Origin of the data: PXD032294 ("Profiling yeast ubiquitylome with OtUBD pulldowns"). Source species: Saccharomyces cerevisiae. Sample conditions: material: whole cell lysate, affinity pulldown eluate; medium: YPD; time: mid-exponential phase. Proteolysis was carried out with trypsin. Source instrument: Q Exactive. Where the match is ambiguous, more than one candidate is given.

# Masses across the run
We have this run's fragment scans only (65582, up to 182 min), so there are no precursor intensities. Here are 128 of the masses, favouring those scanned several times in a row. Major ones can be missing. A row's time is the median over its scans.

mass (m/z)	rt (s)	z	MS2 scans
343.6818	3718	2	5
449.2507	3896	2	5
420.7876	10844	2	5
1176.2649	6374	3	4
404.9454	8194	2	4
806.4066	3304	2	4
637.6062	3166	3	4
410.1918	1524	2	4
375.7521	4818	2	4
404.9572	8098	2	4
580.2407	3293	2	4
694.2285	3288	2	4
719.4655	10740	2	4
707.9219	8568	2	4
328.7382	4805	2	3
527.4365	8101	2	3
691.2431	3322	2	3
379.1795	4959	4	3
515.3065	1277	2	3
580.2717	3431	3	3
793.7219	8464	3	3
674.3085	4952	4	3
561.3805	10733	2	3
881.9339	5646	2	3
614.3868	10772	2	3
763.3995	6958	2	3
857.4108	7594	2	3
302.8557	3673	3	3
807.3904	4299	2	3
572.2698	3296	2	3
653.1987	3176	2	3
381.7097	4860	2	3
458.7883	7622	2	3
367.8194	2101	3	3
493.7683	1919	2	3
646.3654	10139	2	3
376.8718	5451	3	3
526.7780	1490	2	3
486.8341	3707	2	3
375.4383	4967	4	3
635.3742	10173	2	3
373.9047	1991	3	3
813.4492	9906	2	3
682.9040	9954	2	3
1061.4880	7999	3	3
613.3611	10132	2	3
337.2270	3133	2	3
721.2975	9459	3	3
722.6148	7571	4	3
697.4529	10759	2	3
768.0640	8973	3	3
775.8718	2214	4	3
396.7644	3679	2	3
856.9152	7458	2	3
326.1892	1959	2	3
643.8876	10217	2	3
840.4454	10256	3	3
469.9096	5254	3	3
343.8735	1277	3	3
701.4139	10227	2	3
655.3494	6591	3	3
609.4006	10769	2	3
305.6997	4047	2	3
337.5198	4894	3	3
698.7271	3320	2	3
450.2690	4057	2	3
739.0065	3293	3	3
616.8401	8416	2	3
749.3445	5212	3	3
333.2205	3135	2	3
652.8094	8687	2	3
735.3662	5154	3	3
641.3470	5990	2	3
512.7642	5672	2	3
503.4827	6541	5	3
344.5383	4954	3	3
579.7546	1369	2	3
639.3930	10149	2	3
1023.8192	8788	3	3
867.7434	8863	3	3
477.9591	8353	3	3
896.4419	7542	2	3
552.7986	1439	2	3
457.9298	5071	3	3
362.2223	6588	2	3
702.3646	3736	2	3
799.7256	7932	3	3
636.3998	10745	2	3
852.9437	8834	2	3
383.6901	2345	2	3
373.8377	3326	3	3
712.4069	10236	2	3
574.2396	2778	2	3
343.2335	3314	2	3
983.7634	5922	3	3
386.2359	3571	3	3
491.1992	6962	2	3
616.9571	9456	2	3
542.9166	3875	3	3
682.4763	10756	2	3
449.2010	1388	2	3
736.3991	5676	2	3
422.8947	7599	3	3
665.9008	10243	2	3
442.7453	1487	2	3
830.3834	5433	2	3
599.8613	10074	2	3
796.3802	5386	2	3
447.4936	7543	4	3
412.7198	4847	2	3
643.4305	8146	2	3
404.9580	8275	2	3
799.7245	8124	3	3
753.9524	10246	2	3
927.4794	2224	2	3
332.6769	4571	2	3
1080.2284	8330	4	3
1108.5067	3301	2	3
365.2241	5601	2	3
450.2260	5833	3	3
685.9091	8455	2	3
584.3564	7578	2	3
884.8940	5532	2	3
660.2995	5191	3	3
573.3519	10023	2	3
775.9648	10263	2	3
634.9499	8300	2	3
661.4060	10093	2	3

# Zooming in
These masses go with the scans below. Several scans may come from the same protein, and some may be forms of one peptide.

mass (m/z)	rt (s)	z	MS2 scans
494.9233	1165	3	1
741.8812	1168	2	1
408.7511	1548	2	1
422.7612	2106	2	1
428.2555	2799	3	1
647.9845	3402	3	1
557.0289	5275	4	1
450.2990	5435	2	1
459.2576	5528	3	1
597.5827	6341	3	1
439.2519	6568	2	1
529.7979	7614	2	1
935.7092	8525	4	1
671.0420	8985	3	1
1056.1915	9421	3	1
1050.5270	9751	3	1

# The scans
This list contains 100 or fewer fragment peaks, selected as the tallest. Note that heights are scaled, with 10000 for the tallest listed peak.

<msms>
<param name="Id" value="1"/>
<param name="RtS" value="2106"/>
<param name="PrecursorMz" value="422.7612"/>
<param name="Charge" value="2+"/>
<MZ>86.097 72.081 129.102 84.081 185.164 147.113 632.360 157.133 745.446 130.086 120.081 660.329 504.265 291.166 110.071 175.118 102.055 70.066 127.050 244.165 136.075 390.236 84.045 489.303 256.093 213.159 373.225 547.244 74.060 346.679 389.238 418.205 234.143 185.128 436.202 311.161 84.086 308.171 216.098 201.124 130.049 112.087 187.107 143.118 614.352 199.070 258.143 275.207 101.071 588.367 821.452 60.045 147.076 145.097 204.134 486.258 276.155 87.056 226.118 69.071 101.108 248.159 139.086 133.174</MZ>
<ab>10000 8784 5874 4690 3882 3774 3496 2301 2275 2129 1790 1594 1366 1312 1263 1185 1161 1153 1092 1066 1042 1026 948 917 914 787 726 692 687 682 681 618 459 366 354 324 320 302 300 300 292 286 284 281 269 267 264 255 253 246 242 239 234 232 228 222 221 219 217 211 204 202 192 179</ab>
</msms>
Proposed sequence: VLKDLEK
Chance of being right: 99%
Other contenders: nothing close
What each peak is:
* 72.081 = imm. V
* 84.045 = imm. E-H2O
* 84.081 = imm. K-NH3
* 86.097 = imm. L/I
* 101.108 = imm. K
* 102.055 = imm. E
* 129.102 = y1-H2O
* 130.086 = y1-NH3
* 147.113 = y1
* 185.164 = a2
* 213.159 = b2
* 258.143 = y2-H2O
* 276.155 = y2
* 308.171 = y5-NH3^2
* 373.225 = y6^2
* 389.238 = y3
* 486.258 = y4-H2O
* 504.265 = y4
* 614.352 = y5-H2O
* 632.360 = y5
* 745.446 = y6

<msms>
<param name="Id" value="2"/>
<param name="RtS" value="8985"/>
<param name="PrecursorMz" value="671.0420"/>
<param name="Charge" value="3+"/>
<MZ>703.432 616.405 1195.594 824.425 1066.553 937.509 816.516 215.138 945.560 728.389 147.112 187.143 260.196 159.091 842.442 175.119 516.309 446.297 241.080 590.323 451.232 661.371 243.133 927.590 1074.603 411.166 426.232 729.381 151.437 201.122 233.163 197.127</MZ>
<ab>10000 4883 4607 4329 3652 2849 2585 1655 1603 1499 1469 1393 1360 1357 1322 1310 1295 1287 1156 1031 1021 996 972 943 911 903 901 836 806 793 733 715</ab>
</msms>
Proposed sequence: ALEHPLYLEEISGLSVIK
Chance of being right: 99%
Other contenders: nothing close
What each peak is:
* 147.112 = y1
* 201.122 = int(IS)
* 215.138 = y4-NH3^2
* 243.133 = int(LE)
* 260.196 = y2
* 446.297 = y4
* 451.232 = b4
* 616.405 = y6
* 661.371 = b6
* 703.432 = y7
* 816.516 = y8
* 824.425 = b7
* 937.509 = b8
* 945.560 = y9
* 1066.553 = b9
* 1074.603 = y10
* 1195.594 = b10

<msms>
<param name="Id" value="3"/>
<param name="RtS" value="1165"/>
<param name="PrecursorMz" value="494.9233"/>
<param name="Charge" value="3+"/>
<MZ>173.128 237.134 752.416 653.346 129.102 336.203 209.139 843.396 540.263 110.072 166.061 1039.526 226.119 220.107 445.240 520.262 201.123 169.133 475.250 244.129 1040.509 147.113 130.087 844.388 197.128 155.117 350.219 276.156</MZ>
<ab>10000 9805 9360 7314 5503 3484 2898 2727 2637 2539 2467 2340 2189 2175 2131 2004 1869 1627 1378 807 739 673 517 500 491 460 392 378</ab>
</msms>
Proposed sequence: TVDKPVGSSHAQEK
Chance of being right: 90%
Other contenders: nothing close
What each peak is:
* 110.072 = imm. H
* 129.102 = y1-H2O
* 130.087 = y1-NH3
* 147.113 = y1
* 173.128 = a2
* 201.123 = b2
* 226.119 = int(VGS-H2O)
* 244.129 = int(VGS)
* 276.156 = y2
* 475.250 = y4
* 520.262 = y10^2
* 843.396 = y8
* 1039.526 = y10
Looks chimeric with: VHVLHNNR (2+), giving b2 237.134, b3 336.203, y4 540.263, y5 653.346, y6 752.416

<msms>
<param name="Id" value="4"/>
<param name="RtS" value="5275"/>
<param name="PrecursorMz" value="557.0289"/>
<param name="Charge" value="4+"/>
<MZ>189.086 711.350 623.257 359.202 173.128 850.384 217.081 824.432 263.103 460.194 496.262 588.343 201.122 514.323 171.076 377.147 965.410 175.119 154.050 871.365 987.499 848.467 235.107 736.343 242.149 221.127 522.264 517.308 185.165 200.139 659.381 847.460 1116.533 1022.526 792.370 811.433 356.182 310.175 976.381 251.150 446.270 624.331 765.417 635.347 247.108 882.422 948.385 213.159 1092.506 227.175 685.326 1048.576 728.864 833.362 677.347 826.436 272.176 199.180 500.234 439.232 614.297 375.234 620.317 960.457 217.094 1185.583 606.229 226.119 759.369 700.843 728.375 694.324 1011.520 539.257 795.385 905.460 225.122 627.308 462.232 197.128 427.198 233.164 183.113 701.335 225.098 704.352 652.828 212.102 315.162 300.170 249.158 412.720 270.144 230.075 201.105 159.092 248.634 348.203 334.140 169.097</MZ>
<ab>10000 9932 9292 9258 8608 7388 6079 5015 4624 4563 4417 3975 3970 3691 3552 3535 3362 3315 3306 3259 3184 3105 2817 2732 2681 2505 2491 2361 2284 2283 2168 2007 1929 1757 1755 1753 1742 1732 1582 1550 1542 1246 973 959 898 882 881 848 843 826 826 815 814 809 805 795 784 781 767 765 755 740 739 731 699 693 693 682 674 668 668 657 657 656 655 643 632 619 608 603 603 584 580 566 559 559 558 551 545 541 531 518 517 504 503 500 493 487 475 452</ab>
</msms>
Proposed sequence: SELQIHSSVQEYISQHPSR
Chance of being right: 99%
Other contenders: nothing close
What each peak is:
* 175.119 = y1
* 189.086 = a2
* 217.081 = b2
* 248.634 = y4^2
* 356.182 = y6^2
* 359.202 = y3
* 412.720 = y7^2
* 496.262 = y4
* 614.297 = y10-NH3^2
* 694.324 = y6-NH3
* 701.335 = b12^2
* 711.350 = y6
* 759.369 = y13^2
* 795.385 = b7
* 824.432 = y7
* 882.422 = b8
* 987.499 = y8
* 1116.533 = y9

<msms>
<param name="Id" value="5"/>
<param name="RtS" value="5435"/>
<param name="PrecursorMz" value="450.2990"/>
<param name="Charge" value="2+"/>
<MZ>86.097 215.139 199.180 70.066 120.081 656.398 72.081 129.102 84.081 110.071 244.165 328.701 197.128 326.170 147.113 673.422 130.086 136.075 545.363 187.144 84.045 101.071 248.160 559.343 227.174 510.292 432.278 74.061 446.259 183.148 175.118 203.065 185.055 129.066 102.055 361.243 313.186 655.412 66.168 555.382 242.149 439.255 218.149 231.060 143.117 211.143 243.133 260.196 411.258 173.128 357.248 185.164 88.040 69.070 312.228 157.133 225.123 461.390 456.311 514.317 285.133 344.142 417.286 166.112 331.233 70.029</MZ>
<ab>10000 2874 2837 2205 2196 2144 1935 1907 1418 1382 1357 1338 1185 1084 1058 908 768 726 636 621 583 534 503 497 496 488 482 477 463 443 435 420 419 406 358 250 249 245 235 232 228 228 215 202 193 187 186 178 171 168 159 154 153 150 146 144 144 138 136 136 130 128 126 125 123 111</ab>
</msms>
Proposed sequence: LIQIAITK
Chance of being right: 99%
Other contenders: nothing close
What each peak is:
* 74.061 = imm. T
* 84.045 = imm. Q-NH3
* 84.081 = imm. K-NH3
* 86.097 = imm. L/I
* 101.071 = imm. Q
* 129.102 = y1-H2O
* 130.086 = y1-NH3
* 147.113 = y1
* 187.144 = int(IT-CO)
* 197.128 = int(IT-H2O)
* 199.180 = a2
* 215.139 = int(IT)
* 227.174 = b2
* 242.149 = int(IQ)
* 248.160 = y2
* 313.186 = int(QIA)
* 328.701 = y6-NH3^2
* 361.243 = y3
* 432.278 = y4
* 545.363 = y5
* 655.412 = y6-H2O
* 656.398 = y6-NH3
* 673.422 = y6

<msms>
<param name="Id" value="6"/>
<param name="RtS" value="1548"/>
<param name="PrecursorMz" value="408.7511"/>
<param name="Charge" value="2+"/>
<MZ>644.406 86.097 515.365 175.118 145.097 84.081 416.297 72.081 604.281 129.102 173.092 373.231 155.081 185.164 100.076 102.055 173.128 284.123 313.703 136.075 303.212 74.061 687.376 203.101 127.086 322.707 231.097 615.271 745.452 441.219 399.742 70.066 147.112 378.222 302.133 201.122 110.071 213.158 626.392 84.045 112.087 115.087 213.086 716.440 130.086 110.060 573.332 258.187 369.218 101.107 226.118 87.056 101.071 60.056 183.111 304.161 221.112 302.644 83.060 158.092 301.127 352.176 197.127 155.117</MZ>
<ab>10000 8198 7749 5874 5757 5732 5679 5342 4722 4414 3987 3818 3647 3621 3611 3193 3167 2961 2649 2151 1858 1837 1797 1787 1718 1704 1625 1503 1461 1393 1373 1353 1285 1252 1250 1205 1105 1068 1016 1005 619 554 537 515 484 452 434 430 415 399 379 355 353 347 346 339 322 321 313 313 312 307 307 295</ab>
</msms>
Proposed sequence: ATEVLKR
Chance of being right: 99%
Other contenders: nothing close
What each peak is:
* 72.081 = imm. V
* 74.061 = imm. T
* 84.045 = imm. E-H2O
* 84.081 = imm. K-NH3
* 86.097 = imm. L/I
* 101.107 = imm. K
* 102.055 = imm. E
* 112.087 = imm. R-NH3
* 145.097 = a2
* 155.081 = b2-H2O
* 158.092 = y1-NH3
* 173.092 = b2
* 175.118 = y1
* 185.164 = int(VL-CO)
* 203.101 = int(TE-CO)
* 213.086 = int(TE-H2O)
* 213.158 = int(VL)
* 231.097 = int(TE)
* 258.187 = y4^2
* 284.123 = b3-H2O
* 302.133 = b3
* 303.212 = y2
* 313.703 = y5-H2O^2
* 322.707 = y5^2
* 373.231 = y6^2
* 399.742 = precursor-H2O^2
* 416.297 = y3
* 515.365 = y4
* 626.392 = y5-H2O
* 644.406 = y5
* 745.452 = y6

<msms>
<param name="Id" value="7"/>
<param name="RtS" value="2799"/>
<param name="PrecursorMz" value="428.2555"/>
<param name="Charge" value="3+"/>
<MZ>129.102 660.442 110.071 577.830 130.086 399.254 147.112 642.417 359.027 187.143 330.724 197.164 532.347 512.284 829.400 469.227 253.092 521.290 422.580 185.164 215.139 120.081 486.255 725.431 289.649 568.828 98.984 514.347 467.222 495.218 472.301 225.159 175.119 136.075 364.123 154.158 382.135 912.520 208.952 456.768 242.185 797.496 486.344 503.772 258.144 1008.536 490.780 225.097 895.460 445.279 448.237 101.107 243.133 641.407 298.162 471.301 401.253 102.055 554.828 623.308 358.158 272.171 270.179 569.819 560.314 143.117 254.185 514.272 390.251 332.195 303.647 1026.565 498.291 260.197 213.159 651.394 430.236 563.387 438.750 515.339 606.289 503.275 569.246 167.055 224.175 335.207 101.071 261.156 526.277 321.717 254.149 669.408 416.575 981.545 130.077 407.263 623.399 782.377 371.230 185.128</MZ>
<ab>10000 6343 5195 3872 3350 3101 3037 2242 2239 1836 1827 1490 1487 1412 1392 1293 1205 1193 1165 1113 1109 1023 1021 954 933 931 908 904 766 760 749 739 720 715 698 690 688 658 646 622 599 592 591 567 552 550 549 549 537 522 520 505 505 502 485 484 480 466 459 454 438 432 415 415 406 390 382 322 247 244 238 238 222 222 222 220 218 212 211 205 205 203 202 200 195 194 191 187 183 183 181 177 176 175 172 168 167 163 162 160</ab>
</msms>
Proposed sequence: unassigned

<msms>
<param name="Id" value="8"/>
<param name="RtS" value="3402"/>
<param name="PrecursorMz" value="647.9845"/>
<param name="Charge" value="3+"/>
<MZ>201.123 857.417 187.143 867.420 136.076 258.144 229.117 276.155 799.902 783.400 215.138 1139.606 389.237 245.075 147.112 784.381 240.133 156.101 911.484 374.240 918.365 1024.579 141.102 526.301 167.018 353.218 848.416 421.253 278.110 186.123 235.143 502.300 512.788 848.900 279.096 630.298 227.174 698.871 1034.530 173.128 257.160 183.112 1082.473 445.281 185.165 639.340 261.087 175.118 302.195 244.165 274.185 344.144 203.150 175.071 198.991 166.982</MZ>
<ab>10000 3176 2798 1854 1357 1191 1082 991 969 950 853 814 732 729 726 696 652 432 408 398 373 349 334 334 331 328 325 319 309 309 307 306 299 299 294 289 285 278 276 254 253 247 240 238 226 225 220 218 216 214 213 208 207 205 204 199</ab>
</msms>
Proposed sequence: DIDSDEKDLKEQHIEK
Chance of being right: 99%
Other contenders: nothing close
What each peak is:
* 147.112 = y1
* 201.123 = a2
* 229.117 = b2
* 245.075 = int(DE)
* 258.144 = y2-H2O
* 276.155 = y2
* 344.144 = b3
* 389.237 = y3
* 512.788 = y8^2
* 526.301 = y4
* 698.871 = y11^2
* 783.400 = y6
* 799.902 = y13^2
* 848.416 = y14-H2O^2
* 848.900 = y14-NH3^2
* 857.417 = y14^2
* 911.484 = y7
* 918.365 = b8
* 1024.579 = y8
* 1139.606 = y9

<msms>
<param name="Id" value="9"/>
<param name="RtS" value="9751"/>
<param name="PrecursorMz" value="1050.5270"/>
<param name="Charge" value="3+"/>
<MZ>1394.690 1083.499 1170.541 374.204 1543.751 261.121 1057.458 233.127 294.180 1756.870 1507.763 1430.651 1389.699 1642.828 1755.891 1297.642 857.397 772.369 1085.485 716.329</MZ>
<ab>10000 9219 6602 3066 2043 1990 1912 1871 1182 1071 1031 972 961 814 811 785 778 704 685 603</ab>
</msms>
Proposed sequence: ADAYLQEHEIPYLVLPTIPEMTDLYSK
Chance of being right: 90%
Other contenders: nothing close
What each peak is:
* 233.127 = int(PY-CO)
* 261.121 = int(PY)
* 374.204 = int(IPY)
* 772.369 = b13^2
* 857.397 = y7
* 1057.458 = b9
* 1083.499 = y9
* 1170.541 = b10
* 1297.642 = y11
* 1394.690 = y12
* 1430.651 = b12
* 1507.763 = y13
* 1543.751 = b13
* 1642.828 = b14
* 1755.891 = b15

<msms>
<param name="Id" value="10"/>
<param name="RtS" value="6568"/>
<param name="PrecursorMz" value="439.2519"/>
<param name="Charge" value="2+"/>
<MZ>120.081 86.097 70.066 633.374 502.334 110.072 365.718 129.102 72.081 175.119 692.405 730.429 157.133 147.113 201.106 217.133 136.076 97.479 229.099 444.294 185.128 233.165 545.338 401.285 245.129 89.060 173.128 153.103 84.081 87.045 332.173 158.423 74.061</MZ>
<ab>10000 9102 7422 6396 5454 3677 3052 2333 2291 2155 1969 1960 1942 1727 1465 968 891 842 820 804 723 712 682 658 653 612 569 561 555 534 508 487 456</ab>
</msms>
Proposed sequence: FPMTLIR
Chance of being right: 99%
Other contenders: nothing close
What each peak is:
* 70.066 = imm. P
* 74.061 = imm. T
* 86.097 = imm. L/I
* 120.081 = imm. F
* 175.119 = y1
* 201.106 = int(PM-CO)
* 217.133 = a2
* 229.099 = int(PM)
* 245.129 = b2
* 365.718 = y6^2
* 401.285 = y3
* 502.334 = y4
* 633.374 = y5
* 730.429 = y6

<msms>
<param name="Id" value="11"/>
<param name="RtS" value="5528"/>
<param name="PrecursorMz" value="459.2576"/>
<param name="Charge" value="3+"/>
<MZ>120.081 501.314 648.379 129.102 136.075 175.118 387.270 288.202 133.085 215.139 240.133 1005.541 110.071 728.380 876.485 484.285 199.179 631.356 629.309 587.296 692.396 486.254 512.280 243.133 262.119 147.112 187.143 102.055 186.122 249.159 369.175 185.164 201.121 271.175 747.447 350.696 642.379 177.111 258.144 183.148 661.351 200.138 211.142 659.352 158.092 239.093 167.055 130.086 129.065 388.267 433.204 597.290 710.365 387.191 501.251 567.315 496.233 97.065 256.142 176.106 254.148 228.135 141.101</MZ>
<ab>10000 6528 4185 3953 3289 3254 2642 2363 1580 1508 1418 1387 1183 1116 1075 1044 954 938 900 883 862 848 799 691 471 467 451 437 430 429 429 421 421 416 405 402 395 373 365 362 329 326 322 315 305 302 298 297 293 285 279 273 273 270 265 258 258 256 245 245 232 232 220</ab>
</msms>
Proposed sequence: IEKEEVFNVIR
Chance of being right: 99%
Other contenders: nothing close
What each peak is:
* 102.055 = imm. E
* 120.081 = imm. F
* 158.092 = y1-NH3
* 175.118 = y1
* 177.111 = b3-H2O^2
* 215.139 = a2
* 240.133 = int(EK-H2O)
* 243.133 = b2
* 258.144 = int(EK)
* 262.119 = int(FN)
* 271.175 = y2-NH3
* 288.202 = y2
* 387.270 = y3
* 484.285 = y4-NH3
* 486.254 = int(KEEV)
* 501.314 = y4
* 567.315 = y9^2
* 629.309 = b5
* 631.356 = y5-NH3
* 648.379 = y5
* 710.365 = b6-H2O
* 728.380 = b6
* 747.447 = y6
* 876.485 = y7
* 1005.541 = y8

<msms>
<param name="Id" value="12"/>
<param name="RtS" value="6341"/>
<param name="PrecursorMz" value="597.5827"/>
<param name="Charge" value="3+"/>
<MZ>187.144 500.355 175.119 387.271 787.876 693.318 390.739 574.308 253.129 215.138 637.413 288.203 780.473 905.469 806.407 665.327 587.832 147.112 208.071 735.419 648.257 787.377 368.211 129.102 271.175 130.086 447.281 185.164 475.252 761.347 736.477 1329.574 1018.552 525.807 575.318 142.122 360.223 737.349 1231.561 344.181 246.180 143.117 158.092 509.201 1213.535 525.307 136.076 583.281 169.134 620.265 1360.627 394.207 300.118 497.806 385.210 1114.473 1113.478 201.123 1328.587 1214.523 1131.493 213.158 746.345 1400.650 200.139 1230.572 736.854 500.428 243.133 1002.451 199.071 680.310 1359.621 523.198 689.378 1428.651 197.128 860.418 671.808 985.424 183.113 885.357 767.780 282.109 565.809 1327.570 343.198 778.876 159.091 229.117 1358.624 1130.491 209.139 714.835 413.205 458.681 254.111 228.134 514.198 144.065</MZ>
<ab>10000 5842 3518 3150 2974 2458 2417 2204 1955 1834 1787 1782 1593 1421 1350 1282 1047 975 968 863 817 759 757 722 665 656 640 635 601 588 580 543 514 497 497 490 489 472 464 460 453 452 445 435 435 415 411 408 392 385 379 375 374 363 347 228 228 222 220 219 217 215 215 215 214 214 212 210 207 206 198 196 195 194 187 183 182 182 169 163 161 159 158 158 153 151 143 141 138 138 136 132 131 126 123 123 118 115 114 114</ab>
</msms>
Proposed sequence: no confident match

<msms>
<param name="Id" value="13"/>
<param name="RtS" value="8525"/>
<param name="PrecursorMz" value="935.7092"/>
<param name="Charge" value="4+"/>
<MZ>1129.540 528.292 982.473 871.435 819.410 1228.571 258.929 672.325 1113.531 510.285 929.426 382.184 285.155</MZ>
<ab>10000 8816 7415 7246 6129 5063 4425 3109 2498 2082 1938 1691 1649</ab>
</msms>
Proposed sequence: NVATYKPIDENNKDLIYDTSNSLFYYQPFHK as its M+2 isotope
Chance of being right: 50%
Other contenders: anything else (50%)
What each peak is:
* 285.155 = b3
* 382.184 = int(PFH)
* 528.292 = y4
* 819.410 = y6
* 982.473 = y7
* 1129.540 = y8
* 1228.571 = b11-NH3

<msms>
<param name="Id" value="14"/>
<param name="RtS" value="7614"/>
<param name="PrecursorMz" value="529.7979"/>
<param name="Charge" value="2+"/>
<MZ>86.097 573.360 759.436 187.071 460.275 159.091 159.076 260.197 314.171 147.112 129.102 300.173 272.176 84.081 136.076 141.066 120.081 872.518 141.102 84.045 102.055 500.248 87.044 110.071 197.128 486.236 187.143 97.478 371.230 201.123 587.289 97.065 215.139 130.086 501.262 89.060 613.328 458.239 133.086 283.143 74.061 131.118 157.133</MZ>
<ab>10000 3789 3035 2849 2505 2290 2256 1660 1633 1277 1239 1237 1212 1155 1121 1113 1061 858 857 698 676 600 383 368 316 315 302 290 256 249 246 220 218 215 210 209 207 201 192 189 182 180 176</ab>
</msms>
Proposed sequence: GELWIAEIK
Chance of being right: 99%
Other contenders: nothing close
What each peak is:
* 84.045 = imm. E-H2O
* 84.081 = imm. K-NH3
* 86.097 = imm. L/I
* 102.055 = imm. E
* 129.102 = y1-H2O
* 130.086 = y1-NH3
* 147.112 = y1
* 159.076 = a2
* 159.091 = imm. W
* 187.071 = b2
* 260.197 = y2
* 314.171 = int(IAE)
* 371.230 = y3-H2O
* 458.239 = a4
* 460.275 = y4
* 486.236 = b4
* 500.248 = int(WIAE)
* 573.360 = y5
* 759.436 = y6
* 872.518 = y7

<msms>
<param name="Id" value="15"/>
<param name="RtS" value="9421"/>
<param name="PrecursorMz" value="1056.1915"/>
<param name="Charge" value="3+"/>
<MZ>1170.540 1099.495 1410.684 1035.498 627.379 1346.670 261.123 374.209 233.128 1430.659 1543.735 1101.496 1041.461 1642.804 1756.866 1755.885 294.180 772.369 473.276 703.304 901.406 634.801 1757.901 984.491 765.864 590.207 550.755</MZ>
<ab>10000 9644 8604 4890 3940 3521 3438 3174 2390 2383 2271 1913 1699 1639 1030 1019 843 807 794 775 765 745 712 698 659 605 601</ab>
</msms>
Proposed sequence: ADAYLQEHEIPYLVLPTIPEM(+15.99)TDLYSK as its M+1 isotope
Chance of being right: 60%
Other contenders: anything else (40%)
What each peak is:
* 233.128 = int(PY-CO)
* 261.123 = int(PY)
* 374.209 = int(IPY)
* 473.276 = int(PYLV)
* 590.207 = int(PEM(+15.99)TD)
* 772.369 = b13^2
* 1035.498 = y9-CH4SO
* 1099.495 = y9
* 1170.540 = b10
* 1410.684 = y12
* 1430.659 = b12
* 1543.735 = b13
* 1642.804 = b14
* 1755.885 = b15

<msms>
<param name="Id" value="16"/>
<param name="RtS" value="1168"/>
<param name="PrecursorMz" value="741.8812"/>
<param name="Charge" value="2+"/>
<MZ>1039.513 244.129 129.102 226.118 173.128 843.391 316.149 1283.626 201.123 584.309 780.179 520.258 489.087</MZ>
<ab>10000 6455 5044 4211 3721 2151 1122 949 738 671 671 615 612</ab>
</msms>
Same neutral mass as scan 3, at another charge and at about the same time. The peaks in common include scan 3's b2, y8, y10 and y10^2.
Proposed sequence: TVDKPVGSSHAQEK
Chance of being right: 90%
Other contenders: nothing close
What each peak is:
* 129.102 = y1-H2O
* 173.128 = a2
* 201.123 = b2
* 244.129 = int(DK)
* 316.149 = b3
* 520.258 = y10^2
* 584.309 = y11^2
* 843.391 = y8
* 1039.513 = y10

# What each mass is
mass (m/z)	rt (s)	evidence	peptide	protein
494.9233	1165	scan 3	TVDKPVGSSHAQEK	YPR089W
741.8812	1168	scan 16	TVDKPVGSSHAQEK	YPR089W
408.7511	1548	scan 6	ATEVLKR	ITR1
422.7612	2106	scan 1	VLKDLEK	YGR054W (or a close relative)
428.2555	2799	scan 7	unlabelled	-
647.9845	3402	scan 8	DIDSDEKDLKEQHIEK	ADE17
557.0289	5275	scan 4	SELQIHSSVQEYISQHPSR	YGR054W
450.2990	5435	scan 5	LIQIAITK	NST1
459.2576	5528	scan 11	IEKEEVFNVIR	NST1
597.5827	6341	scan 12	unlabelled	-
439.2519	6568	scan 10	FPMTLIR	YPR089W
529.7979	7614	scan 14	GELWIAEIK	RRP8
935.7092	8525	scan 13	NVATYKPIDENNKDLIYDTSNSLFYYQPFHK as its M+2 isotope (uncertain)	YPR089W, if the peptide is right
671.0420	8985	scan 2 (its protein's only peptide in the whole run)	ALEHPLYLEEISGLSVIK	ATG7 (rests on one peptide)
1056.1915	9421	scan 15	ADAYLQEHEIPYLVLPTIPEM(+15.99)TDLYSK as its M+1 isotope (uncertain)	YPR089W, if the peptide is right
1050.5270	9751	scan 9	ADAYLQEHEIPYLVLPTIPEMTDLYSK	YPR089W

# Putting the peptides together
- Scans 1 and 4: 2 peptides of Eukaryotic translation initiation factor 2A (YGR054W, P53235). These scans cover residues 473-491 and 630-636 of its 642 residues. 1 of the peptides could also come from a close relative.
- Scans 3, 9, 10 and 16: 3 peptides of Dilute domain-containing protein YPR089W (YPR089W, O13585). These scans cover residues 14-27, 622-628 and 751-777 of its 888 residues. Scans 13 and 15 may belong here too.
- Scans 5 and 11: 2 peptides of Stress response protein NST1 (NST1, P53935). These scans cover residues 117-127 and 598-605 of its 1240 residues.